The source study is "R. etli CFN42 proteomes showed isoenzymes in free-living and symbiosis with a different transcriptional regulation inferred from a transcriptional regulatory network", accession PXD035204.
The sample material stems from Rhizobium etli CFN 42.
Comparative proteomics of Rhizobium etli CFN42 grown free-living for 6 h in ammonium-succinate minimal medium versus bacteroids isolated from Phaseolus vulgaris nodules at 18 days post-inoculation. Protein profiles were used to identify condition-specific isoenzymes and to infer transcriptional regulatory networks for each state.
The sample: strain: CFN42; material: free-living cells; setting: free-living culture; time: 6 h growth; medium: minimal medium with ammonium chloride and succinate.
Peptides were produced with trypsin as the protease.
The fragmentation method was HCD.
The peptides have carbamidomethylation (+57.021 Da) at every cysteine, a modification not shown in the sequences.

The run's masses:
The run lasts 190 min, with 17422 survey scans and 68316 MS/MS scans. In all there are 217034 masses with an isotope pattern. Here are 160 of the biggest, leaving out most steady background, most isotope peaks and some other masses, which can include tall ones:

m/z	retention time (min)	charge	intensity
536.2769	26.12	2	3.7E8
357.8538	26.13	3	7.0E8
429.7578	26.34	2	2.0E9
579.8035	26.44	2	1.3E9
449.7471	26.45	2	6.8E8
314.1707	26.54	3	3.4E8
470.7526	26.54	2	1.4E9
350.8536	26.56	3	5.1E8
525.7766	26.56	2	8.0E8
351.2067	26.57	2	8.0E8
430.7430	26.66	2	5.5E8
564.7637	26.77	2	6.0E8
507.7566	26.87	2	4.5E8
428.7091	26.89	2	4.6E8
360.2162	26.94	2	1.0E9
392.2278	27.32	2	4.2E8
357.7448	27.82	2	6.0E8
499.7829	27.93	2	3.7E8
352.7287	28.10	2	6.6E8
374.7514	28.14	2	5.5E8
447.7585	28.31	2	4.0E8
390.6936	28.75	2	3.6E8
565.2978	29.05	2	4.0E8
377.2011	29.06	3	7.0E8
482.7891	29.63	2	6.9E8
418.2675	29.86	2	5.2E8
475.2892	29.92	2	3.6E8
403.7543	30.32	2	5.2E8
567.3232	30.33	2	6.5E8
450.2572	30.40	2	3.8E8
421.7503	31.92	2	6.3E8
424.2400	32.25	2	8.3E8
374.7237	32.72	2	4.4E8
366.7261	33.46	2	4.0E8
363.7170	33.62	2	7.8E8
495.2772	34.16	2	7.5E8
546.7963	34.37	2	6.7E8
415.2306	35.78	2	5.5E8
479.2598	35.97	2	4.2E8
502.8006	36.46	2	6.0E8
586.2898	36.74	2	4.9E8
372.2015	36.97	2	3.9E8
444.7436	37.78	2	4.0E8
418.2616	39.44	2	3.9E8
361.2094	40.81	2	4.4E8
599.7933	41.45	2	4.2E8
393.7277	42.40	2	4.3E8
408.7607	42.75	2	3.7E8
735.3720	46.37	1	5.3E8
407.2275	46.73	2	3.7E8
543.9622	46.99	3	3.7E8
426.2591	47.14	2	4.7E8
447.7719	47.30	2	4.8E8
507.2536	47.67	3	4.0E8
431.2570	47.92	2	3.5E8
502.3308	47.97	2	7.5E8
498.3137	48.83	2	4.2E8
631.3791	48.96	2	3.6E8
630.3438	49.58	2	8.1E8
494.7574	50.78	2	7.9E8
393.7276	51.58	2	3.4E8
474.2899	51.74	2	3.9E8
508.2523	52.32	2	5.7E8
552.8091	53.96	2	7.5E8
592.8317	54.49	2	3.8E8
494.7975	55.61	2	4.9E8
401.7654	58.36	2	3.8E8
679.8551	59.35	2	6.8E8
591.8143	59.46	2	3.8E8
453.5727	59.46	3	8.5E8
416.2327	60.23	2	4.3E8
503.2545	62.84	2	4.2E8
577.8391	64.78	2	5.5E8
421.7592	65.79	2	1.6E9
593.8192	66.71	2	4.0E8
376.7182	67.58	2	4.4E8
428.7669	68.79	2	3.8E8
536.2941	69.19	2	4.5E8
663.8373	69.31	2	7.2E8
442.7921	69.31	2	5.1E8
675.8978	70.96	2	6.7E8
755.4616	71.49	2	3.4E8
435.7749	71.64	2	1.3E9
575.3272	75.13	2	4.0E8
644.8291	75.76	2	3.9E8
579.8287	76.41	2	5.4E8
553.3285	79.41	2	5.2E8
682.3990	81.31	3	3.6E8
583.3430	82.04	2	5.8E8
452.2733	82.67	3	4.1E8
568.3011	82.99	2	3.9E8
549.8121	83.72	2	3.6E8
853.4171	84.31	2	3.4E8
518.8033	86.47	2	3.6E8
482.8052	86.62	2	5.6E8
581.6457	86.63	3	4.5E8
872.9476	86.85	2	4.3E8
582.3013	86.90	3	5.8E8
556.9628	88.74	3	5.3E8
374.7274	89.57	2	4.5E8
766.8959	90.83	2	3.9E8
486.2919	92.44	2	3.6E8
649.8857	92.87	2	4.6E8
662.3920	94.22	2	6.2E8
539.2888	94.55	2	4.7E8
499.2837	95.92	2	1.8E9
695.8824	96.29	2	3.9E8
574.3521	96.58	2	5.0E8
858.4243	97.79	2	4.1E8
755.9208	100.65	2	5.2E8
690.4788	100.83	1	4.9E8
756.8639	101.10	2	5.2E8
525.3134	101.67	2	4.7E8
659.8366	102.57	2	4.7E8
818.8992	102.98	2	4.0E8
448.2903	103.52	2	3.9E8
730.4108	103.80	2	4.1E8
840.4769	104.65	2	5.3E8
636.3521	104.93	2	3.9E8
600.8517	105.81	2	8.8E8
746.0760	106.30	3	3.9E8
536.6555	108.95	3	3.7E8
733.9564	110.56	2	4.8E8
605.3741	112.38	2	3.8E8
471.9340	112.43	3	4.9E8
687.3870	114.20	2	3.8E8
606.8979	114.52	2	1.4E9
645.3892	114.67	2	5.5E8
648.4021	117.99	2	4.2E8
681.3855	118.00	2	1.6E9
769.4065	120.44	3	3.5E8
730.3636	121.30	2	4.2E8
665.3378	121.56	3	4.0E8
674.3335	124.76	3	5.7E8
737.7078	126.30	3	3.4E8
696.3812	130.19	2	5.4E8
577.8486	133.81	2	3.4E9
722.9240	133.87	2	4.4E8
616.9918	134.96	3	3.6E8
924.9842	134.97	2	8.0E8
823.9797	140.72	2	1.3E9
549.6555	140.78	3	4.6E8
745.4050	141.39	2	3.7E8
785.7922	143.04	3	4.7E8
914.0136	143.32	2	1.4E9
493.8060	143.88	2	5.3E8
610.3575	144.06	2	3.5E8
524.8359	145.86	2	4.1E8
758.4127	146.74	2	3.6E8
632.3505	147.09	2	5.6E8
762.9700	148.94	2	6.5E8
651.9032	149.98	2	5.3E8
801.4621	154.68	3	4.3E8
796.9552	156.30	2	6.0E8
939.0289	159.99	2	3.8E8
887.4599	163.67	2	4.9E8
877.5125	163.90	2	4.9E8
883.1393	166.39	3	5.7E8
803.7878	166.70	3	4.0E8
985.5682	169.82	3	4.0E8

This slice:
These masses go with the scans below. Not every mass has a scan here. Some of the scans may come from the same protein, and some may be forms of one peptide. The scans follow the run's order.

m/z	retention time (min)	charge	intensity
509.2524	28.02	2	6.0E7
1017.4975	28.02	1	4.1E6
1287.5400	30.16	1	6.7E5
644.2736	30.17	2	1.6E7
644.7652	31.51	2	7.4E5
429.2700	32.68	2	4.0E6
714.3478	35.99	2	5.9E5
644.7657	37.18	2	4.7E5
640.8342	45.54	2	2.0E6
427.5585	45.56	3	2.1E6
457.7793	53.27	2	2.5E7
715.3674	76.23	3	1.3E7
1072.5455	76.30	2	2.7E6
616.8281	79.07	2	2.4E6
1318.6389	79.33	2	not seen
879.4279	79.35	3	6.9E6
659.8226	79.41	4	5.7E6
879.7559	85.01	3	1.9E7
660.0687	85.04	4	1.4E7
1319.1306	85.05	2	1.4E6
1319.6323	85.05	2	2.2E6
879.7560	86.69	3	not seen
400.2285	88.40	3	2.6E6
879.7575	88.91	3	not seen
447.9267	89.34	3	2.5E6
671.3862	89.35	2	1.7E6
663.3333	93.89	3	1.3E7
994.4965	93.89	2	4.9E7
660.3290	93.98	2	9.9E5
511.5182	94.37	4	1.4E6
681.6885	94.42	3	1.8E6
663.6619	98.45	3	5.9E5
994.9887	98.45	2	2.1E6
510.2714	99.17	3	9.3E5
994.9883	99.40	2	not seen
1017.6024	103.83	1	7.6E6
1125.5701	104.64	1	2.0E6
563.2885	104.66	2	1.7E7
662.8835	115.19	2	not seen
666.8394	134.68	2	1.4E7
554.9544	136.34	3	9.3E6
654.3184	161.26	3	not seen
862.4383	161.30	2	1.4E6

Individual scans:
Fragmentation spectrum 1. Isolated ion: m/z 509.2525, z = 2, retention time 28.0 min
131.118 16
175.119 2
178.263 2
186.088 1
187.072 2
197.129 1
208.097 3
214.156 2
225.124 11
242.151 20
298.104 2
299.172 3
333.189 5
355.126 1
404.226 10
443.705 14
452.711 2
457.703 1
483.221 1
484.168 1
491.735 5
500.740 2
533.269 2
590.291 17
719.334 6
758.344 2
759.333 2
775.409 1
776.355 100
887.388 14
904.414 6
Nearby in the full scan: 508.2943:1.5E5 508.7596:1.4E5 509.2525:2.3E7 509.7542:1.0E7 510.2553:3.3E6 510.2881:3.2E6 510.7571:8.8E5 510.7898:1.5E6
Call: LQGEGEAGTR (99%)
Protein: Chaperone protein DnaJ (dnaJ, Q2KDW7)
Peak assignments: 175.119 = y1; 333.189 = y3; 404.226 = y4; 533.269 = y5; 590.291 = y6; 719.334 = y7; 776.355 = y8; 904.414 = y9; 452.711 = y9^2+; 242.151 = b2; 299.172 = b3; 758.344 = y8-18; 759.333 = y8-17; 887.388 = y9-17; 443.705 = y9-18^2+; 225.124 = b2-17; 214.156 = a2; 500.740 = precursor-17^2+; 186.088 = internal QG; 187.072 = internal GE

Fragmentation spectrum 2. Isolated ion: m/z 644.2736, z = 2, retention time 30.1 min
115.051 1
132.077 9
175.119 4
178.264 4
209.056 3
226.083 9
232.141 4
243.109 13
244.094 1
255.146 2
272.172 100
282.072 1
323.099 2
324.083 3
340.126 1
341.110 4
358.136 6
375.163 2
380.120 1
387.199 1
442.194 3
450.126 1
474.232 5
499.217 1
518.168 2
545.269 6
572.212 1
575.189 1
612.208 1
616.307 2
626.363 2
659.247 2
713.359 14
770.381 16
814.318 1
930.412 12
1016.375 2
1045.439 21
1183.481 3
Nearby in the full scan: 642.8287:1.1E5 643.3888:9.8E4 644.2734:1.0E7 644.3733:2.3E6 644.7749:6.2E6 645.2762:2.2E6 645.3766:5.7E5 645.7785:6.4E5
Call: NQDCGPAASDPR (99%)
Protein: Nodulation protein (RHE_PD00274, Q8KLF7)
Peak assignments: 175.119 = y1; 272.172 = y2; 387.199 = y3; 474.232 = y4; 545.269 = y5; 616.307 = y6; 713.359 = y7; 770.381 = y8; 930.412 = y9; 1045.439 = y10; 243.109 = b2; 358.136 = b3; 518.168 = b4; 575.189 = b5; 814.318 = b8; 1016.375 = b10; 255.146 = y2-17; 226.083 = b2-17; 340.126 = b3-18; 341.110 = b3-17; 244.094 = internal QD; 442.194 = internal PAASD

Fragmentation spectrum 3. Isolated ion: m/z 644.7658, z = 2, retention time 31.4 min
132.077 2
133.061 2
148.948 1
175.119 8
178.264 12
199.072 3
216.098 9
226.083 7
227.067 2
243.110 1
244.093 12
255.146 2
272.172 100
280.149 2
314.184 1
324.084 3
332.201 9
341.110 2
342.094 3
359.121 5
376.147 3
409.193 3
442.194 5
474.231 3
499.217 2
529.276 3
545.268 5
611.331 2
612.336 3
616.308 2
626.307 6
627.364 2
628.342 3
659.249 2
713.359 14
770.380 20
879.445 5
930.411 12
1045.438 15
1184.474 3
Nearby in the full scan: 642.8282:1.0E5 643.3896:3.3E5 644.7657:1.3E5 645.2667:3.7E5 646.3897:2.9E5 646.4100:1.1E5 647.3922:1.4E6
Relative to scan 2, this peptide measures about 0.98 Da heavier. Shared peaks include scan 2's y2, y4, y5, y6, y7, y8, y9 and y10. Shifted by that mass: scan 2's b2 to 244.093, b3 to 359.121.
Call: N(deam)QDCGPAASDPR (50%); else NQ(deam)DCGPAASDPR (45%)
The site of the modification is ambiguous.
Protein: Nodulation protein (RHE_PD00274, Q8KLF7)
Peak assignments (best match): 175.119 = y1; 272.172 = y2; 474.231 = y4; 545.268 = y5; 616.308 = y6; 713.359 = y7; 770.380 = y8; 930.411 = y9; 1045.438 = y10; 244.093 = b2; 359.121 = b3; 255.146 = y2-17; 226.083 = b2-18; 227.067 = b2-17; 341.110 = b3-18; 342.094 = b3-17; 216.098 = a2; 442.194 = internal PAASD

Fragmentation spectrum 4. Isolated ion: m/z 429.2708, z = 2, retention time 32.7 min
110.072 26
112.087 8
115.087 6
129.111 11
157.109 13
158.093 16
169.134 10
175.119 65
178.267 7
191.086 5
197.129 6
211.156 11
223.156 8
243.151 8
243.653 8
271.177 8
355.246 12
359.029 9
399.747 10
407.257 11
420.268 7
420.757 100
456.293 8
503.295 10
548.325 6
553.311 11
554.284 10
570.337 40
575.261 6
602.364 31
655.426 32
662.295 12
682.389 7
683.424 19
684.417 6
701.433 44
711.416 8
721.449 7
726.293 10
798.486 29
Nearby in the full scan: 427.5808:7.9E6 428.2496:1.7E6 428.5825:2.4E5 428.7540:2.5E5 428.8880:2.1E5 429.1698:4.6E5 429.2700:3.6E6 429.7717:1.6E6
Call: RVVTNLR (99%)
Protein: Probable outer membrane lipoprotein (RHE_PF00471, Q2JYH5)
Peak assignments: 175.119 = y1; 503.295 = y4; 602.364 = y5; 701.433 = y6; 355.246 = b3; 456.293 = b4; 570.337 = b5; 683.424 = b6; 157.109 = y1-18; 158.093 = y1-17; 271.177 = y2-17; 553.311 = b5-17; 655.426 = a6; 420.268 = precursor-18^2+; 420.757 = precursor-17^2+; 112.087 = R-17 immonium

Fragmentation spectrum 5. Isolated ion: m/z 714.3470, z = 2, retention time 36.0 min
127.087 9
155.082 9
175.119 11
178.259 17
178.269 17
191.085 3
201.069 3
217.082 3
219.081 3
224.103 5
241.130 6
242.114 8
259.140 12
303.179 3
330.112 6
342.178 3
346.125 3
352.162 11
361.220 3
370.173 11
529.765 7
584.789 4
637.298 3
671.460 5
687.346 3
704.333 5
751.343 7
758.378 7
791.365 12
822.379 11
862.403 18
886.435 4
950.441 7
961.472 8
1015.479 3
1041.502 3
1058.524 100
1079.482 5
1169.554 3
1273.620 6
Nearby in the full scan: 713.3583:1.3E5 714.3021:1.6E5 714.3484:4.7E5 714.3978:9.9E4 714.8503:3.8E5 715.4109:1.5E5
Call: GPSQPVASNASEAGR (99%)
Protein: Outer membrane lipoprotein (ompA, Q2K6F8)
Peak assignments: 175.119 = y1; 303.179 = y3; 704.333 = y7; 791.365 = y8; 862.403 = y9; 961.472 = y10; 1058.524 = y11; 529.765 = y11^2+; 1273.620 = y13; 155.082 = b2; 242.114 = b3; 370.173 = b4; 1041.502 = y11-17; 1169.554 = y12-17; 584.789 = y12-18^2+; 224.103 = b3-18; 352.162 = b4-18; 127.087 = a2; 342.178 = a4; 217.082 = internal SE

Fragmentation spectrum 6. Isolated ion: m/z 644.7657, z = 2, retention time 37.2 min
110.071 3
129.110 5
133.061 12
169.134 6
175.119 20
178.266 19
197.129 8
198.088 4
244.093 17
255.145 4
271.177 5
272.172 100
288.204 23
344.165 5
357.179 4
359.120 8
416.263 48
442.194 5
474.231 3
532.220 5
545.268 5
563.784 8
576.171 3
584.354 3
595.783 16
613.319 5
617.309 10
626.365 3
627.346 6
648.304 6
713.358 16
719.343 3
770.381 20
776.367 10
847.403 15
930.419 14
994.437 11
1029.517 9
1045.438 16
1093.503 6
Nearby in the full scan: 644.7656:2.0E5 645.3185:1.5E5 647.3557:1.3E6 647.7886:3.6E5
Against scan 2, this peptide measures about 0.98 Da heavier. Recurring here: scan 2's y1, y2, y4, y5, y7, y8, y9 and y10. Shifted by that mass: scan 2's b2 to 244.093, b3 to 359.120, b5 to 576.171.
Call: N(deam)QDCGPAASDPR (60%); else NQ(deam)DCGPAASDPR (35%)
The site of the modification is ambiguous.
Protein: Nodulation protein (RHE_PD00274, Q8KLF7)
Peak assignments (best match): 175.119 = y1; 272.172 = y2; 474.231 = y4; 545.268 = y5; 713.358 = y7; 357.179 = y7^2+; 770.381 = y8; 930.419 = y9; 1045.438 = y10; 244.093 = b2; 359.120 = b3; 576.171 = b5; 255.145 = y2-17; 442.194 = internal PAASD

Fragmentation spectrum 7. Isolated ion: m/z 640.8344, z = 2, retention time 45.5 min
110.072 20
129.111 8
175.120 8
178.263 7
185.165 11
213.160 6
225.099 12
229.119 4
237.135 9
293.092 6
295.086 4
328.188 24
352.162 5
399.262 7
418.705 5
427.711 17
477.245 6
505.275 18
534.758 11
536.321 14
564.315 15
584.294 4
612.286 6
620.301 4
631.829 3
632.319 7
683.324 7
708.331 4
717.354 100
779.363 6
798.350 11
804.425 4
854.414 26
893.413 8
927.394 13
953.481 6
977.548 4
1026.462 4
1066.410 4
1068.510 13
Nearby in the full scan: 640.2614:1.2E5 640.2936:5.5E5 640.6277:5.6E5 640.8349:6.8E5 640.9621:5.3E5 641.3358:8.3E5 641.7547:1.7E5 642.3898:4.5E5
Call: LVDVHPDGTATR (99%)
Protein: Hypothetical conserved protein (RHE_PC00136, Q2K1I0)
Peak assignments: 175.120 = y1; 505.275 = y5; 620.301 = y6; 717.354 = y7; 854.414 = y8; 427.711 = y8^2+; 953.481 = y9; 477.245 = y9^2+; 1068.510 = y10; 534.758 = y10^2+; 584.294 = y11^2+; 213.160 = b2; 328.188 = b3; 564.315 = b5; 418.705 = y8-18^2+; 185.165 = a2; 536.321 = a5; 631.829 = precursor-18^2+; 632.319 = precursor-17^2+; 237.135 = internal VH; 352.162 = internal DVH; 110.072 = H immonium

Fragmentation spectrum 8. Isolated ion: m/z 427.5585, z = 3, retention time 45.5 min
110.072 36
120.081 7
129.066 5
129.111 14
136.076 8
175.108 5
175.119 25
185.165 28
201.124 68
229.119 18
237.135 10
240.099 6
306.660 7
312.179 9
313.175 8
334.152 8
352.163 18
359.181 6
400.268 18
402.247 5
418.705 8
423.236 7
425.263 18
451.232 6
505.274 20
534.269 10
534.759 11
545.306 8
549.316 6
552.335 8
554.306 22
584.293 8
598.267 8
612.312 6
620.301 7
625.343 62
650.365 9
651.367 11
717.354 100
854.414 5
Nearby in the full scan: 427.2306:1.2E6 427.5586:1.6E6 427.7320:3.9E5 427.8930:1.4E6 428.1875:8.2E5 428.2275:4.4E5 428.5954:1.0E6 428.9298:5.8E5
The same neutral mass as scan 7, at another charge and at about the same time. Recurring here: that scan's y1, y5, y6, y7, y8, y10^2+ and y11^2+.
Call: LVDVHPDGTATR (99%)
Protein: Hypothetical conserved protein (RHE_PC00136, Q2K1I0)
Peak assignments: 175.119 = y1; 505.274 = y5; 620.301 = y6; 717.354 = y7; 359.181 = y7^2+; 854.414 = y8; 534.759 = y10^2+; 584.293 = y11^2+; 418.705 = y8-18^2+; 185.165 = a2; 352.163 = internal DVH; 451.232 = internal VDVH; 110.072 = H immonium

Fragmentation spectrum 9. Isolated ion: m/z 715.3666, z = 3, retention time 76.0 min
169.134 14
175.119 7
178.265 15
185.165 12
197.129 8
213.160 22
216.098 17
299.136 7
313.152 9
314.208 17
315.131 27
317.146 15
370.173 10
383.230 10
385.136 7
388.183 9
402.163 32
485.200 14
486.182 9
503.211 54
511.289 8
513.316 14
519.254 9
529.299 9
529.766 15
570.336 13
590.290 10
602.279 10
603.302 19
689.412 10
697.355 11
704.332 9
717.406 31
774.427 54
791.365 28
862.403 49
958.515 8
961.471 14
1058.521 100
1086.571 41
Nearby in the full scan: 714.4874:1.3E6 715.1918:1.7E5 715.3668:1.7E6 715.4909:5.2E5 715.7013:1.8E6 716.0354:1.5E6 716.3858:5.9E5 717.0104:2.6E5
Compared with scan 5, the neutral mass is about 716.40 Da heavier. Shared peaks include scan 5's y1, y7, y8, y9, y10, y11 and y11^2+. Moved by the same mass: scan 5's b3 to 958.515 (b10 here), b4 to 1086.571 (b11 here).
Call: RVSAVGFGPSQPVASNASEAGR (99%)
Protein: Outer membrane lipoprotein (ompA, Q2K6F8)
Peak assignments: 175.119 = y1; 519.254 = y5; 590.290 = y6; 704.332 = y7; 791.365 = y8; 862.403 = y9; 961.471 = y10; 1058.521 = y11; 529.766 = y11^2+; 513.316 = b5; 570.336 = b6; 717.406 = b7; 774.427 = b8; 958.515 = b10; 1086.571 = b11; 689.412 = a7; 169.134 = internal PV-28; 197.129 = internal PV; 216.098 = internal SQ; 313.152 = internal PSQ; 370.173 = internal GPSQ; 402.163 = internal NASE

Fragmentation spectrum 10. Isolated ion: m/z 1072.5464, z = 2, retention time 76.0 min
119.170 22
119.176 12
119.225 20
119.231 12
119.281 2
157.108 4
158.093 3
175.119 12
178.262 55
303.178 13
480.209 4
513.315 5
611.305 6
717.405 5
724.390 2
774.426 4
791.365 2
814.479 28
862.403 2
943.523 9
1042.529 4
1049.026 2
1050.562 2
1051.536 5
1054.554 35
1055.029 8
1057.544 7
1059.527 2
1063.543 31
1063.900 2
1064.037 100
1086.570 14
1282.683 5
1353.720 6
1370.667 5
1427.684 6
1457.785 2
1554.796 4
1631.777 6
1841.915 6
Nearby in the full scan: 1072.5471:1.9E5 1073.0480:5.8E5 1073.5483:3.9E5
Same neutral mass as scan 9, at another charge and at about the same time. The peaks in common include scan 9's b5, b7, b8, b11, y1, y8 and y9.
Call: RVSAVGFGPSQPVASNASEAGR (90%)
Protein: Outer membrane lipoprotein (ompA, Q2K6F8)
Peak assignments: 175.119 = y1; 303.178 = y3; 791.365 = y8; 862.403 = y9; 1370.667 = y14; 1427.684 = y15; 1631.777 = y17; 513.315 = b5; 717.405 = b7; 774.426 = b8; 1086.570 = b11; 1282.683 = b13; 1353.720 = b14; 1554.796 = b16; 1841.915 = b19; 157.108 = y1-18; 158.093 = y1-17; 1063.543 = precursor-18^2+; 1064.037 = precursor-17^2+

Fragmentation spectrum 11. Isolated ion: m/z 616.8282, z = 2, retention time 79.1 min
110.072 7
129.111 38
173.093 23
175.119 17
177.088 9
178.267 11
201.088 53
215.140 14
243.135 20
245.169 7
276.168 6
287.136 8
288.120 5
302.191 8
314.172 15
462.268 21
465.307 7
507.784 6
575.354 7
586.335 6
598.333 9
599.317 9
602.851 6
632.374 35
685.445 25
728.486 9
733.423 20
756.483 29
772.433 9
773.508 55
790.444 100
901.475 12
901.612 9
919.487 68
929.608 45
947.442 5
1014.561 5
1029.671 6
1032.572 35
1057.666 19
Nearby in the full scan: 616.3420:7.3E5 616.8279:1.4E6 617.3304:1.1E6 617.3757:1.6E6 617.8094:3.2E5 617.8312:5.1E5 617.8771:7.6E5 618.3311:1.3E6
Call: AQ(deam)LEGTGISVTR (95%)
Protein: Outer membrane lipoprotein (ompA, Q2K6F8)
Peak assignments: 175.119 = y1; 276.168 = y2; 462.268 = y4; 575.354 = y5; 632.374 = y6; 733.423 = y7; 790.444 = y8; 919.487 = y9; 1032.572 = y10; 201.088 = b2; 314.172 = b3; 772.433 = y8-18; 901.475 = y9-18; 1014.561 = y10-18; 507.784 = y10-18^2+; 173.093 = a2; 215.140 = internal Q(deam)L-28; 243.135 = internal Q(deam)L; 288.120 = internal EGT

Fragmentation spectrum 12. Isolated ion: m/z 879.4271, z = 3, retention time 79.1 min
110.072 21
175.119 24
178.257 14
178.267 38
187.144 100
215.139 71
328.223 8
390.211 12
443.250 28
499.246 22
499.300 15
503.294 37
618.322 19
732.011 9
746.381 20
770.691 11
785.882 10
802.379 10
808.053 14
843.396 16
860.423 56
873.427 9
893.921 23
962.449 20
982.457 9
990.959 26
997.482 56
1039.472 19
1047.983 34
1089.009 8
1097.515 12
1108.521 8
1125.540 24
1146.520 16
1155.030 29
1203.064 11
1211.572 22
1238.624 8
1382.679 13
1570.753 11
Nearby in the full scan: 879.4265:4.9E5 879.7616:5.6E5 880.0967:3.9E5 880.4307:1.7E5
Call: TLIDVNGHTDSTGSLQHNQDLSQR (99%)
Protein: Outer membrane lipoprotein (ompA, Q2K6F8)
Peak assignments: 175.119 = y1; 390.211 = y3; 503.294 = y4; 618.322 = y5; 746.381 = y6; 860.423 = y7; 997.482 = y8; 499.246 = y8^2+; 1125.540 = y9; 1238.624 = y10; 1382.679 = y12; 1570.753 = y14; 785.882 = y14^2+; 843.396 = y15^2+; 893.921 = y16^2+; 962.449 = y17^2+; 990.959 = y18^2+; 1047.983 = y19^2+; 1097.515 = y20^2+; 1155.030 = y21^2+; 1211.572 = y22^2+; 808.053 = y22^3+; 215.139 = b2; 328.223 = b3; 443.250 = b4; 1108.521 = y9-17; 982.457 = y18-17^2+; 1039.472 = y19-17^2+; 1089.009 = y20-17^2+; 1146.520 = y21-17^2+; 1203.064 = y22-17^2+; 187.144 = a2; 873.427 = precursor-18^3+; 110.072 = H immonium

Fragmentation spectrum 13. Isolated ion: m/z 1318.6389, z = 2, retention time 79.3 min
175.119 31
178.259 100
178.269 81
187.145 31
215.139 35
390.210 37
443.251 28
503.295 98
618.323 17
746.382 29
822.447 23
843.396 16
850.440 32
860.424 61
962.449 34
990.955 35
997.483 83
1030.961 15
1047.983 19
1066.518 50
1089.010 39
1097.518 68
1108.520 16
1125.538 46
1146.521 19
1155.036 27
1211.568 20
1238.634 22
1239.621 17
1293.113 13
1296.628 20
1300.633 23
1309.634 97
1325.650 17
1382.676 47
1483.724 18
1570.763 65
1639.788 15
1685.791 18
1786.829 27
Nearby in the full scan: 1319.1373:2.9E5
The same neutral mass as scan 12, in a different charge state and at about the same time. The peaks in common include scan 12's y14, y15^2+, y17^2+, y18^2+, y19^2+, y20^2+, y21^2+ and y22^2+.
Call: TLIDVNGHTDSTGSLQHNQDLSQR (99%)
Protein: Outer membrane lipoprotein (ompA, Q2K6F8)
Peak assignments: 175.119 = y1; 390.210 = y3; 503.295 = y4; 618.323 = y5; 746.382 = y6; 860.424 = y7; 997.483 = y8; 1125.538 = y9; 1238.634 = y10; 1325.650 = y11; 1382.676 = y12; 1483.724 = y13; 1570.763 = y14; 1685.791 = y15; 843.396 = y15^2+; 1786.829 = y16; 962.449 = y17^2+; 990.955 = y18^2+; 1047.983 = y19^2+; 1097.518 = y20^2+; 1155.036 = y21^2+; 1211.568 = y22^2+; 215.139 = b2; 443.251 = b4; 850.440 = b8; 1066.518 = b10; 1639.788 = b16; 1108.520 = y9-17; 1089.010 = y20-17^2+; 1146.521 = y21-17^2+; 187.145 = a2; 822.447 = a8; 1309.634 = precursor-18^2+

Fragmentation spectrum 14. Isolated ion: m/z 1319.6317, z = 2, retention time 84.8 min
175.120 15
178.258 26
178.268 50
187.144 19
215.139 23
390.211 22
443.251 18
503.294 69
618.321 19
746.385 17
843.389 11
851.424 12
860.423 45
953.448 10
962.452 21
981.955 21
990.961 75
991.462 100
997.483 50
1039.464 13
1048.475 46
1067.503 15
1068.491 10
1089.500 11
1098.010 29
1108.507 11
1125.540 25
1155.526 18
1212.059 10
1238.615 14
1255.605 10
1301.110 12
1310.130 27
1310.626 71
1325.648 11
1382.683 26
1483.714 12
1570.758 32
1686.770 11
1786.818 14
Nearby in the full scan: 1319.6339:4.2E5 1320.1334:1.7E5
Call: TLIDVN(deam)GHTDSTGSLQHNQDLSQR with an M+1 precursor (90%)
Protein: Outer membrane lipoprotein (ompA, Q2K6F8)
Peak assignments: 175.120 = y1; 390.211 = y3; 503.294 = y4; 618.321 = y5; 746.385 = y6; 860.423 = y7; 997.483 = y8; 1125.540 = y9; 1238.615 = y10; 1325.648 = y11; 1382.683 = y12; 1483.714 = y13; 1570.758 = y14; 843.389 = y15^2+; 962.452 = y17^2+; 990.961 = y18^2+; 1048.475 = y19^2+; 1098.010 = y20^2+; 1155.526 = y21^2+; 1212.059 = y22^2+; 215.139 = b2; 443.251 = b4; 851.424 = b8; 1067.503 = b10; 1108.507 = y9-17; 953.448 = y17-18^2+; 981.955 = y18-18^2+; 1039.464 = y19-18^2+; 1089.500 = y20-17^2+; 187.144 = a2; 1310.130 = precursor-18^2+; 1310.626 = precursor-17^2+; 991.462 = y18^2+ iso1

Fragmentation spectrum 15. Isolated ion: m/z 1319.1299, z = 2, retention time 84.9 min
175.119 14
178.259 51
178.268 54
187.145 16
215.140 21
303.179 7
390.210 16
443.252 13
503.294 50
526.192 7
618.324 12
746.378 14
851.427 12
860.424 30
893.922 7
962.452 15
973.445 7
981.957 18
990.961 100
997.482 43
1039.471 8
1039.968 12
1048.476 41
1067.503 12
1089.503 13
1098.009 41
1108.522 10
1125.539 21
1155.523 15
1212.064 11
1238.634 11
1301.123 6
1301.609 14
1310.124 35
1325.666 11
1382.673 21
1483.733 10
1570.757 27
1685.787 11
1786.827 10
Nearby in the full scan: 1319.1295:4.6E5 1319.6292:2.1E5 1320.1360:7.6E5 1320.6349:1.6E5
Relative to scan 13, the neutral mass is about 0.98 Da heavier. The peaks in common include that scan's y11, y12, y13, y14, y15, y16, y17^2+ and y18^2+. Shifted by that mass, divided by the ion's charge: that scan's b8 to 851.427, b10 to 1067.503, y19^2+ to 1048.476, y20^2+ to 1098.009, y21^2+ to 1155.523.
Call: TLIDVN(deam)GHTDSTGSLQHNQDLSQR (99%)
Protein: Outer membrane lipoprotein (ompA, Q2K6F8)
Peak assignments: 175.119 = y1; 303.179 = y2; 390.210 = y3; 503.294 = y4; 618.324 = y5; 746.378 = y6; 860.424 = y7; 997.482 = y8; 1125.539 = y9; 1238.634 = y10; 1325.666 = y11; 1382.673 = y12; 1483.733 = y13; 1570.757 = y14; 1685.787 = y15; 1786.827 = y16; 893.922 = y16^2+; 962.452 = y17^2+; 990.961 = y18^2+; 1048.476 = y19^2+; 1098.009 = y20^2+; 1155.523 = y21^2+; 1212.064 = y22^2+; 215.140 = b2; 443.252 = b4; 851.427 = b8; 1067.503 = b10; 1108.522 = y9-17; 981.957 = y18-18^2+; 1039.471 = y19-18^2+; 1039.968 = y19-17^2+; 1089.503 = y20-17^2+; 187.145 = a2; 1310.124 = precursor-18^2+

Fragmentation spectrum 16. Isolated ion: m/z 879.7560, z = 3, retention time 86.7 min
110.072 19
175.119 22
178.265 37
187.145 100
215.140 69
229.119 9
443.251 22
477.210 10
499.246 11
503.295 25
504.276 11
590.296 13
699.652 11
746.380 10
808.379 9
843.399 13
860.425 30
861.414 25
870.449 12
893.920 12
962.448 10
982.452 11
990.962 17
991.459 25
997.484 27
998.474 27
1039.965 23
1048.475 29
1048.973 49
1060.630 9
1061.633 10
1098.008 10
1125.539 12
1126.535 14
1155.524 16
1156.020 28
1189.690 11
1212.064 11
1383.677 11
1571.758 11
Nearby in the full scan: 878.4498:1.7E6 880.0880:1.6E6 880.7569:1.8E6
Same neutral mass as scan 15, in a different charge state, but 2 min later. The peaks in common include scan 15's y9, y16^2+, y17^2+, y18^2+, y19^2+, y20^2+, y21^2+ and y22^2+.
Call: TLIDVN(deam)GHTDSTGSLQHNQDLSQR (95%)
Protein: Outer membrane lipoprotein (ompA, Q2K6F8)
Peak assignments: 175.119 = y1; 503.295 = y4; 746.380 = y6; 860.425 = y7; 997.484 = y8; 499.246 = y8^2+; 1125.539 = y9; 843.399 = y15^2+; 893.920 = y16^2+; 962.448 = y17^2+; 990.962 = y18^2+; 1048.475 = y19^2+; 1098.008 = y20^2+; 1155.524 = y21^2+; 1212.064 = y22^2+; 808.379 = y22^3+; 215.140 = b2; 443.251 = b4; 982.452 = y18-17^2+; 1039.965 = y19-17^2+; 187.145 = a2; 229.119 = internal ID; 110.072 = H immonium; 991.459 = y18^2+ iso1; 1048.973 = y19^2+ iso1; 1126.535 = y9 iso1; 1156.020 = y21^2+ iso1

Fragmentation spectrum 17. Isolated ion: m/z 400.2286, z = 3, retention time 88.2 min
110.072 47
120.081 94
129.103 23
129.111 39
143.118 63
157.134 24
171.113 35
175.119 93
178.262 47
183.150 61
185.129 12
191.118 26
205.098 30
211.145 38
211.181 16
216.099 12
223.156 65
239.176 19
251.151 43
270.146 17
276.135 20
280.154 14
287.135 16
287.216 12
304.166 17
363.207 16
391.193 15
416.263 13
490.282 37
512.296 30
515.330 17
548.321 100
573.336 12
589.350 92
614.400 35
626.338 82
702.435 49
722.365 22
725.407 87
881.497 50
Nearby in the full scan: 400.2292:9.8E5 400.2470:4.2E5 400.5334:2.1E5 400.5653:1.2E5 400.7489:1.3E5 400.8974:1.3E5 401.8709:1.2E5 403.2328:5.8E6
Call: VAFGVVNLSHR (99%)
Protein: Hypothetical conserved protein (RHE_PC00136, Q2K1I0)
Peak assignments: 175.119 = y1; 512.296 = y4; 626.338 = y5; 725.407 = y6; 363.207 = y6^2+; 881.497 = y8; 171.113 = b2; 573.336 = b6; 143.118 = a2; 276.135 = internal AFG; 304.166 = internal FGV; 110.072 = H immonium; 120.081 = F immonium

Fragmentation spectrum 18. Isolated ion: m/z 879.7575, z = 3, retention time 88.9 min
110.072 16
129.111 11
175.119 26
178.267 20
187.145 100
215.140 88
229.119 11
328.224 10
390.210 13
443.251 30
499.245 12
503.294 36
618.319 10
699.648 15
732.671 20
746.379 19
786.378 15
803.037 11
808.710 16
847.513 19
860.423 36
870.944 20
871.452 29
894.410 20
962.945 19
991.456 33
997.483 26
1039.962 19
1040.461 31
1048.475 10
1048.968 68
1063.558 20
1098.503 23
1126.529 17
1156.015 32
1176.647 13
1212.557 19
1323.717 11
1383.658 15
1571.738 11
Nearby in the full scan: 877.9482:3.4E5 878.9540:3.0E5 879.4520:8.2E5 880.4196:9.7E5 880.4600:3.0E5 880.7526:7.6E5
Same precursor as scan 16, but 2 min later. A modification may sit on another residue here, which would move the fragments between the two sites. Recurring here: scan 16's b4, y1, y4, y6, y7, y8, y8^2+ and y19^2+.
Call: TLIDVNGHTDSTGSLQ(deam)HNQDLSQR (99%)
Protein: Outer membrane lipoprotein (ompA, Q2K6F8)
Peak assignments: 175.119 = y1; 390.210 = y3; 503.294 = y4; 618.319 = y5; 746.379 = y6; 860.423 = y7; 997.483 = y8; 499.245 = y8^2+; 1126.529 = y9; 1383.658 = y12; 1571.738 = y14; 786.378 = y14^2+; 894.410 = y16^2+; 962.945 = y17^2+; 991.456 = y18^2+; 1048.475 = y19^2+; 215.140 = b2; 328.224 = b3; 443.251 = b4; 1039.962 = y19-17^2+; 187.145 = a2; 229.119 = internal ID; 110.072 = H immonium; 1040.461 = y19-17^2+ iso1

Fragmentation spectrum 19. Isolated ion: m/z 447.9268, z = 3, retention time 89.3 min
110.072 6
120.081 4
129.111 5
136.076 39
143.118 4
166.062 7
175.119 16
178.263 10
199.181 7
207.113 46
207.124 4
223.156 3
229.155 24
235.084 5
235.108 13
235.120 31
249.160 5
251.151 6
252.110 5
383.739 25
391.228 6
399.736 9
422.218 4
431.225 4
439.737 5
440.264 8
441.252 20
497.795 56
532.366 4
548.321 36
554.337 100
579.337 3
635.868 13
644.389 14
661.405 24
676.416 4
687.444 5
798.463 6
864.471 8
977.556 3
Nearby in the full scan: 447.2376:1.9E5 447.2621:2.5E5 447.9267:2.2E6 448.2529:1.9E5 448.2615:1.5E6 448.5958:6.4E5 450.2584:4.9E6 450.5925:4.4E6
Call: AYILDAVRPAPR (99%)
Protein: Hypothetical conserved protein (RHE_PC00136, Q2K1I0)
Peak assignments: 175.119 = y1; 440.264 = y4; 383.739 = y7^2+; 441.252 = y8^2+; 497.795 = y9^2+; 554.337 = y10^2+; 635.868 = y11^2+; 235.108 = b2; 579.337 = y5-17; 864.471 = y8-17; 977.556 = y9-17; 207.113 = a2; 136.076 = Y immonium

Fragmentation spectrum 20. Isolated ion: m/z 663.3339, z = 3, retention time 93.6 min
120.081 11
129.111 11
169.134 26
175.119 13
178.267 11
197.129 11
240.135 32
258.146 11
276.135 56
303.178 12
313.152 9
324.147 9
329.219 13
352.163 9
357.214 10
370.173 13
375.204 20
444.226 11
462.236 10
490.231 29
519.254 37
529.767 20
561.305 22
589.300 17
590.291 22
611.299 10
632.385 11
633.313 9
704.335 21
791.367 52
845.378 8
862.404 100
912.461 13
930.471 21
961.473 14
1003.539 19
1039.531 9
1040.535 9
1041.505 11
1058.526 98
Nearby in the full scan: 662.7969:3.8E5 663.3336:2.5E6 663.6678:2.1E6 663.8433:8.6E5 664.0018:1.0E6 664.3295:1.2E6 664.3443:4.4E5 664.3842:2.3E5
Against scan 9, this peptide measures about 156.10 Da lighter. The peaks in common include scan 9's y5, y6, y7, y8, y9, y10, y11 and y11^2+. Shifted by that mass: scan 9's b5 to 357.214 (b4 here), b7 to 561.305 (b6 here), b11 to 930.471 (b10 here).
Call: VSAVGFGPSQPVASNASEAGR (99%)
Protein: Outer membrane lipoprotein (ompA, Q2K6F8)
Peak assignments: 175.119 = y1; 303.178 = y3; 519.254 = y5; 590.291 = y6; 704.335 = y7; 791.367 = y8; 862.404 = y9; 961.473 = y10; 1058.526 = y11; 529.767 = y11^2+; 258.146 = b3; 357.214 = b4; 561.305 = b6; 930.471 = b10; 845.378 = y9-17; 1041.505 = y11-17; 240.135 = b3-18; 912.461 = b10-18; 329.219 = a4; 169.134 = internal PV-28; 197.129 = internal PV; 313.152 = internal PSQ; 370.173 = internal GPSQ; 375.204 = internal AVGF; 120.081 = F immonium

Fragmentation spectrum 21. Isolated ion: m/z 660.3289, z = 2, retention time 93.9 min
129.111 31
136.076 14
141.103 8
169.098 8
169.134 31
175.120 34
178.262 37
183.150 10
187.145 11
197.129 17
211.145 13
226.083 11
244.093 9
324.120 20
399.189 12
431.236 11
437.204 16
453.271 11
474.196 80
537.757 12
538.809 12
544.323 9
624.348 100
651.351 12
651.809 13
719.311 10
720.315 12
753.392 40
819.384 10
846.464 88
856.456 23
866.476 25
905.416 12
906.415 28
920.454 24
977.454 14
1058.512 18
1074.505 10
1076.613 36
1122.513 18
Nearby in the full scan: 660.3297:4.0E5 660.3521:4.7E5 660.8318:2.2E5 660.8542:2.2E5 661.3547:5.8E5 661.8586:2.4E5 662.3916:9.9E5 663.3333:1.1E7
Call: RDSDPGFWIAR (90%)
Protein: Hypothetical conserved protein (RHE_PC00136, Q2K1I0)
Peak assignments: 175.120 = y1; 846.464 = y7; 474.196 = b4; 1074.505 = b9; 537.757 = b9^2+

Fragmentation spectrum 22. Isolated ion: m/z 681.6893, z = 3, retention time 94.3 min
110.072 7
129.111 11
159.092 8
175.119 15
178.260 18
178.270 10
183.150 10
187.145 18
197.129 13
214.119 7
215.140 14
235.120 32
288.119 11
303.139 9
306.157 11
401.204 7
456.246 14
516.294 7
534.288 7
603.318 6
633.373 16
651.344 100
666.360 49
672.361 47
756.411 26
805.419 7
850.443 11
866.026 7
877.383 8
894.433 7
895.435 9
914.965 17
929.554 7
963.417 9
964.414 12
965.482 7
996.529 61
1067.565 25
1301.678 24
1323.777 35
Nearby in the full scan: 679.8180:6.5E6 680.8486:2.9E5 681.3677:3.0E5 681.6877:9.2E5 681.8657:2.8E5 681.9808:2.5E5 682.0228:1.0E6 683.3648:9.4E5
Call: LTEGMPIPHAPEHPVYVR (99%)
Protein: Hypothetical conserved protein (RHE_PC00136, Q2K1I0)
Peak assignments: 175.119 = y1; 633.373 = y5; 996.529 = y8; 1067.565 = y9; 534.288 = y9^2+; 1301.678 = y11; 651.344 = y11^2+; 756.411 = y13^2+; 850.443 = y15^2+; 914.965 = y16^2+; 965.482 = y17^2+; 215.140 = b2; 401.204 = b4; 197.129 = b2-18; 187.145 = a2; 235.120 = internal PH; 288.119 = internal TEG; 306.157 = internal PHA; 516.294 = internal PIPHA; 110.072 = H immonium

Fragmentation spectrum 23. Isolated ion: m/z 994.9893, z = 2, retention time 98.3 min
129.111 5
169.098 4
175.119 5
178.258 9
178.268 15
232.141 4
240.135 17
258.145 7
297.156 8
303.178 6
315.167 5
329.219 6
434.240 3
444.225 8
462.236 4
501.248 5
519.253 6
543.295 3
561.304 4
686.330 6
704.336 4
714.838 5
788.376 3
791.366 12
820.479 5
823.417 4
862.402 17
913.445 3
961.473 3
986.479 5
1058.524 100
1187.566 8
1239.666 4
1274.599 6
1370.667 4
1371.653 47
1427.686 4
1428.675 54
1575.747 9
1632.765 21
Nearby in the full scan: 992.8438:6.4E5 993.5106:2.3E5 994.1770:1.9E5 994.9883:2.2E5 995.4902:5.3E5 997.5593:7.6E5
Against scan 20, this peptide measures about 0.98 Da heavier. Shared peaks include that scan's y1, y3, y5, y7, y8, y9, y10 and y11.
Call: VSAVGFGPSQ(deam)PVASNASEAGR (99%)
Protein: Outer membrane lipoprotein (ompA, Q2K6F8)
Peak assignments: 175.119 = y1; 232.141 = y2; 303.178 = y3; 519.253 = y5; 704.336 = y7; 791.366 = y8; 862.402 = y9; 961.473 = y10; 1058.524 = y11; 1187.566 = y12; 1274.599 = y13; 1371.653 = y14; 686.330 = y14^2+; 1428.675 = y15; 714.838 = y15^2+; 1575.747 = y16; 788.376 = y16^2+; 1632.765 = y17; 258.145 = b3; 561.304 = b6; 501.248 = y5-18; 169.098 = b2-18; 240.135 = b3-18; 543.295 = b6-18; 913.445 = b10-18; 986.479 = precursor-17^2+; 315.167 = internal SAVG

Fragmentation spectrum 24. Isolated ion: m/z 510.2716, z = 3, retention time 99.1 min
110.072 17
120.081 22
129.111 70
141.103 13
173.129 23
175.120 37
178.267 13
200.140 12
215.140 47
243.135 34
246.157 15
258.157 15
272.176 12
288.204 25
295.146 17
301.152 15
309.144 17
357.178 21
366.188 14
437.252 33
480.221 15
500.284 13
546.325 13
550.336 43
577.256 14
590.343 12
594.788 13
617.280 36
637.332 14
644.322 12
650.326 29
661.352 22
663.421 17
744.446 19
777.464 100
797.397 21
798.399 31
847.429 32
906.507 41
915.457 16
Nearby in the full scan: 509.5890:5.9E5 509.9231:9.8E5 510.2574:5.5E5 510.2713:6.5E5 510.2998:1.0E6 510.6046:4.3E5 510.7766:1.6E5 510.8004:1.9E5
Call: SLSVNIPAGIEDGTR (60%); else something else (40%)
Protein: Chaperone protein DnaJ (dnaJ, Q2KDW7), if the peptide is right
Peak assignments: 175.120 = y1; 577.256 = y5; 915.457 = y9; 258.157 = y2-18; 173.129 = a2
Probably mixed in: IENLIYVR (2+, m/z 510.30): 243.135 = b2; 357.178 = b3; 437.252 = y3; 550.336 = y4; 663.421 = y5; 777.464 = y6; 906.507 = y7

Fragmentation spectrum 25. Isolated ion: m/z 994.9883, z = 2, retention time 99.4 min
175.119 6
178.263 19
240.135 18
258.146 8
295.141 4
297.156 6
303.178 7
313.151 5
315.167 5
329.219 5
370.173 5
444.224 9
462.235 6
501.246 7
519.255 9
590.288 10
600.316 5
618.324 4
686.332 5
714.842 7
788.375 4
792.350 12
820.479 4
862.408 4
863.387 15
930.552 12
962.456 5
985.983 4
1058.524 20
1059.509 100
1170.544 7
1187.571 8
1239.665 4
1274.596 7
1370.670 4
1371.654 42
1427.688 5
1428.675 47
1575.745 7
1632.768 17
Same precursor as scan 23. A modification may sit on another residue here, which would move the fragments between the two sites. Recurring here: scan 23's y13, y14, y14^2+, y15, y15^2+, y16, y16^2+ and y17.
Call: VSAVGFGPSQPVASN(deam)ASEAGR (95%)
Protein: Outer membrane lipoprotein (ompA, Q2K6F8)
Peak assignments: 175.119 = y1; 303.178 = y3; 519.255 = y5; 590.288 = y6; 792.350 = y8; 863.387 = y9; 962.456 = y10; 1059.509 = y11; 1187.571 = y12; 1274.596 = y13; 1371.654 = y14; 686.332 = y14^2+; 1428.675 = y15; 714.842 = y15^2+; 1575.745 = y16; 788.375 = y16^2+; 1632.768 = y17; 258.146 = b3; 618.324 = b7; 501.246 = y5-18; 1170.544 = y12-17; 240.135 = b3-18; 600.316 = b7-18; 985.983 = precursor-18^2+; 295.141 = internal PSQ-18; 313.151 = internal PSQ; 315.167 = internal SAVG; 370.173 = internal GPSQ

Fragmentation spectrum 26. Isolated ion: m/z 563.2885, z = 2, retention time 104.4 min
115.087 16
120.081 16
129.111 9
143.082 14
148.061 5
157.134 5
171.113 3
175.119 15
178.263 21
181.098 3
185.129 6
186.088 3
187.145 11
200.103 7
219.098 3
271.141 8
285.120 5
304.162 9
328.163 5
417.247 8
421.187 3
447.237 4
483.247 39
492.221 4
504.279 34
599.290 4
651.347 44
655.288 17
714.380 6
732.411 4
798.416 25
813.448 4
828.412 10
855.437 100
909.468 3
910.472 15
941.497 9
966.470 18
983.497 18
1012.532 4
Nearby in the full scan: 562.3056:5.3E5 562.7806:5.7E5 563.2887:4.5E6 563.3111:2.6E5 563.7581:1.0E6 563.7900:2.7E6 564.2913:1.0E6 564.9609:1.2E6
Call: AAQGFFSIER (99%)
Protein: Chaperone protein DnaJ (dnaJ, Q2KDW7)
Peak assignments: 175.119 = y1; 304.162 = y2; 417.247 = y3; 504.279 = y4; 651.347 = y5; 798.416 = y6; 855.437 = y7; 983.497 = y8; 143.082 = b2; 271.141 = b3; 328.163 = b4; 966.470 = y8-17; 483.247 = y8-18^2+; 115.087 = a2; 186.088 = internal QG; 200.103 = internal AQ; 120.081 = F immonium

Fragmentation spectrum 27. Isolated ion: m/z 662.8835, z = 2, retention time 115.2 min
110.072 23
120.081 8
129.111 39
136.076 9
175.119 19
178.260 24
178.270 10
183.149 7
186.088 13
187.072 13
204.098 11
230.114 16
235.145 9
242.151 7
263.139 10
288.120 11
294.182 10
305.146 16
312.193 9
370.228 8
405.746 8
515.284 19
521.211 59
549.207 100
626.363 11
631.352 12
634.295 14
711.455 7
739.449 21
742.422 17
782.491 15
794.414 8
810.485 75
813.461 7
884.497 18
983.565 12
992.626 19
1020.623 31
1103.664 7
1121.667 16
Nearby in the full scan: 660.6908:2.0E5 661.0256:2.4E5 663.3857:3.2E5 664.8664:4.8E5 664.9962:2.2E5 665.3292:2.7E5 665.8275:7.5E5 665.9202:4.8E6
Call: RVEIQIAPITQG (90%)
Protein: Outer membrane lipoprotein (ompA, Q2K6F8)
Peak assignments: 204.098 = y2; 305.146 = y3; 515.284 = y5; 626.363 = b5; 739.449 = b6; 370.228 = b6^2+; 810.485 = b7; 405.746 = b7^2+; 1020.623 = b9; 1121.667 = b10; 186.088 = y2-18; 187.072 = y2-17; 288.120 = y3-17; 1103.664 = b10-18; 711.455 = a6; 782.491 = a7; 992.626 = a9; 294.182 = internal PIT-18; 312.193 = internal PIT

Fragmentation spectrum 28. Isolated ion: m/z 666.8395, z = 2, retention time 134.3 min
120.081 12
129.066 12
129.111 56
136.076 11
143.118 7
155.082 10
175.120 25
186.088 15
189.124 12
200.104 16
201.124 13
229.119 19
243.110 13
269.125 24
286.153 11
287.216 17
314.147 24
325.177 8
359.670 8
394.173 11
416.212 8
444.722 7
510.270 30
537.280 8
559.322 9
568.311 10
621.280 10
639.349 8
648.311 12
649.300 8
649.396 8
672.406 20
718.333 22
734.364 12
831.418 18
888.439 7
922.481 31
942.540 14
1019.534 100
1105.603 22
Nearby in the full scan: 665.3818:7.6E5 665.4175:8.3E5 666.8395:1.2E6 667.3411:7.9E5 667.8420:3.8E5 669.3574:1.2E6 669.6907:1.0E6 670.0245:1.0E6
Call: AGANPPWAHEIGL (99%)
Protein: Fructokinase protein (frk, Q2KCZ0)
Peak assignments: 189.124 = y2; 568.311 = y5; 639.349 = y6; 922.481 = y8; 1019.534 = y9; 510.270 = y9^2+; 129.066 = b2; 200.104 = b3; 314.147 = b4; 394.173 = b5-17; 286.153 = a4; 243.110 = internal GAN; 621.280 = internal PWAHE; 718.333 = internal PPWAHE; 734.364 = internal PWAHEI

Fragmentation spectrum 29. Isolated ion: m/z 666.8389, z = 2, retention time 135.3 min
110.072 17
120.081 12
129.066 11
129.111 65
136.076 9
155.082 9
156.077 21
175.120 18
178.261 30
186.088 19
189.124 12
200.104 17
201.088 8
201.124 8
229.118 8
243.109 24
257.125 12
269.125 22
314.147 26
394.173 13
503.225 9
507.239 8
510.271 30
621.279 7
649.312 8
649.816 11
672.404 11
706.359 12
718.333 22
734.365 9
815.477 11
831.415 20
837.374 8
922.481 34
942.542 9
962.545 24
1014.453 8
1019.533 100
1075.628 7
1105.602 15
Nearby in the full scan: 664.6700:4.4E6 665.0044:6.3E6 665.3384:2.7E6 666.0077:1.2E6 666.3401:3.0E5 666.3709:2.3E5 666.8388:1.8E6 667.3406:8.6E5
Same precursor as scan 28. The peaks in common include that scan's b2, b3, b4, y2, y8, y9 and y9^2+.
Call: AGANPPWAHEIGL (90%)
Protein: Fructokinase protein (frk, Q2KCZ0)
Peak assignments: 189.124 = y2; 922.481 = y8; 1019.533 = y9; 510.271 = y9^2+; 129.066 = b2; 200.104 = b3; 314.147 = b4; 394.173 = b5-17; 1014.453 = b10-17; 507.239 = b10-18^2+; 243.109 = internal GAN; 621.279 = internal PWAHE; 718.333 = internal PPWAHE; 734.365 = internal PWAHEI; 110.072 = H immonium

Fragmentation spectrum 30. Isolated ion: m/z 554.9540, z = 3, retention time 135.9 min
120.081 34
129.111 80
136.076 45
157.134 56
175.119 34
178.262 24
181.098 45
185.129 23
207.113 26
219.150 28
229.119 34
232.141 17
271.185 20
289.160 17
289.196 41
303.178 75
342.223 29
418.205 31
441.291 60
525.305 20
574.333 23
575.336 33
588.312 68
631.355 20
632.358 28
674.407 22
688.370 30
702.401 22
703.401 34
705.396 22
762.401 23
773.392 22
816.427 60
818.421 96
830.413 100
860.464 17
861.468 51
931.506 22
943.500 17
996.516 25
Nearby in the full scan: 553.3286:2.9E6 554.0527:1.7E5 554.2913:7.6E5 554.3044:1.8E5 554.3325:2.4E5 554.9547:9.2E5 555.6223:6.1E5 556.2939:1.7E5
Call: ALSVADYLGGQGIDQR (99%)
Protein: Outer membrane lipoprotein (ompA, Q2K6F8)
Peak assignments: 175.119 = y1; 303.178 = y2; 418.205 = y3; 588.312 = y5; 773.392 = y7; 830.413 = y8; 943.500 = y9; 185.129 = b2; 157.134 = a2; 136.076 = Y immonium

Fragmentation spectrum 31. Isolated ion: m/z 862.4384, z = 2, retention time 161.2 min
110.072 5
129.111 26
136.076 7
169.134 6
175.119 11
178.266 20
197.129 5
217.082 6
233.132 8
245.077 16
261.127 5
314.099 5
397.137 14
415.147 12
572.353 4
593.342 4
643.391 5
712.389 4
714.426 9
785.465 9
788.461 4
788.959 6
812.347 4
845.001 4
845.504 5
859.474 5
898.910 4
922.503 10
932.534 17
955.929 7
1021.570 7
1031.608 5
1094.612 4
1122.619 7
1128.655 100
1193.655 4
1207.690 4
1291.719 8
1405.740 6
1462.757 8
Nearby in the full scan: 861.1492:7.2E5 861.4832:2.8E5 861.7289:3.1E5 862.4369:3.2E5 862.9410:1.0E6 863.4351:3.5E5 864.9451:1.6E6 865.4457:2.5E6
Call: DESTYPVFAAAGIAGVR (99%)
Protein: Hypothetical conserved protein (RHE_PC00136, Q2K1I0)
Peak assignments: 175.119 = y1; 572.353 = y6; 643.391 = y7; 714.426 = y8; 785.465 = y9; 932.534 = y10; 1031.608 = y11; 1128.655 = y12; 1291.719 = y13; 245.077 = b2; 314.099 = b3-18; 415.147 = b4-18; 217.082 = a2; 169.134 = internal PV-28; 197.129 = internal PV; 136.076 = Y immonium

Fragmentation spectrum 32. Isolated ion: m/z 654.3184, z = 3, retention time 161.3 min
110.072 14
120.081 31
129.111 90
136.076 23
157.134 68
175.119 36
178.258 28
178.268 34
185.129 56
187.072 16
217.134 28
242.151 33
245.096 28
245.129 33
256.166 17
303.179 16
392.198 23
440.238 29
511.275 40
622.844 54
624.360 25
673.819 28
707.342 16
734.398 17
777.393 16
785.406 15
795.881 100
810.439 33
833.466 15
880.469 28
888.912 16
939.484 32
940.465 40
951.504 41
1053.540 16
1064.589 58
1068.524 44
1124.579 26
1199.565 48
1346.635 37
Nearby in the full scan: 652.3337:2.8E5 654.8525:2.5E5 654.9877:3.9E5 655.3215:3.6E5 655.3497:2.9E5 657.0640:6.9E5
Call: LAGEPFFMEEWLAHQR (99%)
Protein: Hypothetical conserved protein (RHE_PC00136, Q2K1I0)
Peak assignments: 175.119 = y1; 303.179 = y2; 440.238 = y3; 511.275 = y4; 624.360 = y5; 810.439 = y6; 939.484 = y7; 1068.524 = y8; 1199.565 = y9; 1346.635 = y10; 673.819 = y10^2+; 795.881 = y12^2+; 888.912 = y14^2+; 185.129 = b2; 242.151 = b3; 157.134 = a2; 187.072 = internal GE; 217.134 = internal PF-28; 245.129 = internal PF; 392.198 = internal PFF; 110.072 = H immonium; 120.081 = F immonium

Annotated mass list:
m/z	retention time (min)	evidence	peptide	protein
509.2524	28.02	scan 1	LQGEGEAGTR	dnaJ
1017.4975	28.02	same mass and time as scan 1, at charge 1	LQGEGEAGTR	dnaJ
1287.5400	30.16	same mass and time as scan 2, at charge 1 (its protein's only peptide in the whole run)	NQDCGPAASDPR	Nodulation protein (Q8KLF7) (rests on one peptide)
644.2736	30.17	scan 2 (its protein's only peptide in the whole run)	NQDCGPAASDPR	Nodulation protein (Q8KLF7) (rests on one peptide)
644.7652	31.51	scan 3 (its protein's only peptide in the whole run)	N(deam)QDCGPAASDPR (site uncertain)	Nodulation protein (Q8KLF7) (rests on one peptide)
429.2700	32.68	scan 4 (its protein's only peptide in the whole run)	RVVTNLR	Probable outer membrane lipoprotein (Q2JYH5) (rests on one peptide)
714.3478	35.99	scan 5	GPSQPVASNASEAGR	ompA
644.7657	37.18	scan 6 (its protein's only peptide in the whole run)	N(deam)QDCGPAASDPR (site uncertain)	Nodulation protein (Q8KLF7) (rests on one peptide)
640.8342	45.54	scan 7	LVDVHPDGTATR	Hypothetical conserved protein (Q2K1I0)
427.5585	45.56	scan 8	LVDVHPDGTATR	Hypothetical conserved protein (Q2K1I0)
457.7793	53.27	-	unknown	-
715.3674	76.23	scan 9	RVSAVGFGPSQPVASNASEAGR	ompA
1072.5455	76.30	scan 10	RVSAVGFGPSQPVASNASEAGR	ompA
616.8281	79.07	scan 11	AQ(deam)LEGTGISVTR	ompA
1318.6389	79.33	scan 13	TLIDVNGHTDSTGSLQHNQDLSQR	ompA
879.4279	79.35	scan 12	TLIDVNGHTDSTGSLQHNQDLSQR	ompA
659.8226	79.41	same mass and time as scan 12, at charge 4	TLIDVNGHTDSTGSLQHNQDLSQR	ompA
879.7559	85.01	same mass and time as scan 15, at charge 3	TLIDVN(deam)GHTDSTGSLQHNQDLSQR	ompA
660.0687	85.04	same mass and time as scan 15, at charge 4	TLIDVN(deam)GHTDSTGSLQHNQDLSQR	ompA
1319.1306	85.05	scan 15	TLIDVN(deam)GHTDSTGSLQHNQDLSQR	ompA
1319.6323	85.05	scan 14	TLIDVN(deam)GHTDSTGSLQHNQDLSQR with an M+1 precursor	ompA
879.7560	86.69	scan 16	TLIDVN(deam)GHTDSTGSLQHNQDLSQR	ompA
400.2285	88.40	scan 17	VAFGVVNLSHR	Hypothetical conserved protein (Q2K1I0)
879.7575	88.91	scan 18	TLIDVNGHTDSTGSLQ(deam)HNQDLSQR	ompA
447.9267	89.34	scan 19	AYILDAVRPAPR	Hypothetical conserved protein (Q2K1I0)
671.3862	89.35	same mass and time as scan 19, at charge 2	AYILDAVRPAPR	Hypothetical conserved protein (Q2K1I0)
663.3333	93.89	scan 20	VSAVGFGPSQPVASNASEAGR	ompA
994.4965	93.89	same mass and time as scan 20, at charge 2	VSAVGFGPSQPVASNASEAGR	ompA
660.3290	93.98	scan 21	RDSDPGFWIAR	Hypothetical conserved protein (Q2K1I0)
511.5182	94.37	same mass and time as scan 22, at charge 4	LTEGMPIPHAPEHPVYVR	Hypothetical conserved protein (Q2K1I0)
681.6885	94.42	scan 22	LTEGMPIPHAPEHPVYVR	Hypothetical conserved protein (Q2K1I0)
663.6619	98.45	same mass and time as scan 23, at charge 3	VSAVGFGPSQ(deam)PVASNASEAGR	ompA
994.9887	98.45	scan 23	VSAVGFGPSQ(deam)PVASNASEAGR	ompA
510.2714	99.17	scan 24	SLSVNIPAGIEDGTR (uncertain)	dnaJ, if the peptide is right
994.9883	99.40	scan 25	VSAVGFGPSQPVASN(deam)ASEAGR	ompA
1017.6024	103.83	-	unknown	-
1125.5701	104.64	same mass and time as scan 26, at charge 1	AAQGFFSIER	dnaJ
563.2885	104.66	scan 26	AAQGFFSIER	dnaJ
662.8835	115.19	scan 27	RVEIQIAPITQG	ompA
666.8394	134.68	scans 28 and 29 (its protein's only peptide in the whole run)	AGANPPWAHEIGL	frk (rests on one peptide)
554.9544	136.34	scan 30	ALSVADYLGGQGIDQR	ompA
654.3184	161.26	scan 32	LAGEPFFMEEWLAHQR	Hypothetical conserved protein (Q2K1I0)
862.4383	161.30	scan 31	DESTYPVFAAAGIAGVR	Hypothetical conserved protein (Q2K1I0)

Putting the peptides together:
- Scans 1 and 26: 2 peptides of Chaperone protein DnaJ (dnaJ, Q2KDW7). These scans cover residues 177-186 and 233-242 of its 375 residues. Scan 24 may belong here too.
- Scans 5, 9, 10, 11, 12, 13, 14, 15, 16, 18, 20, 23, 25, 27 and 30: 7 peptides of Outer membrane lipoprotein (ompA, Q2K6F8). These scans cover residues 89-100, 143-166, 168-205 and 210-221 of its 221 residues.
- Scans 7, 8, 17, 19, 21, 22, 31 and 32: 7 peptides of Hypothetical conserved protein (RHE_PC00136, Q2K1I0). These scans cover residues 56-72, 197-212, 308-330, 349-366 and 435-457 of its 667 residues.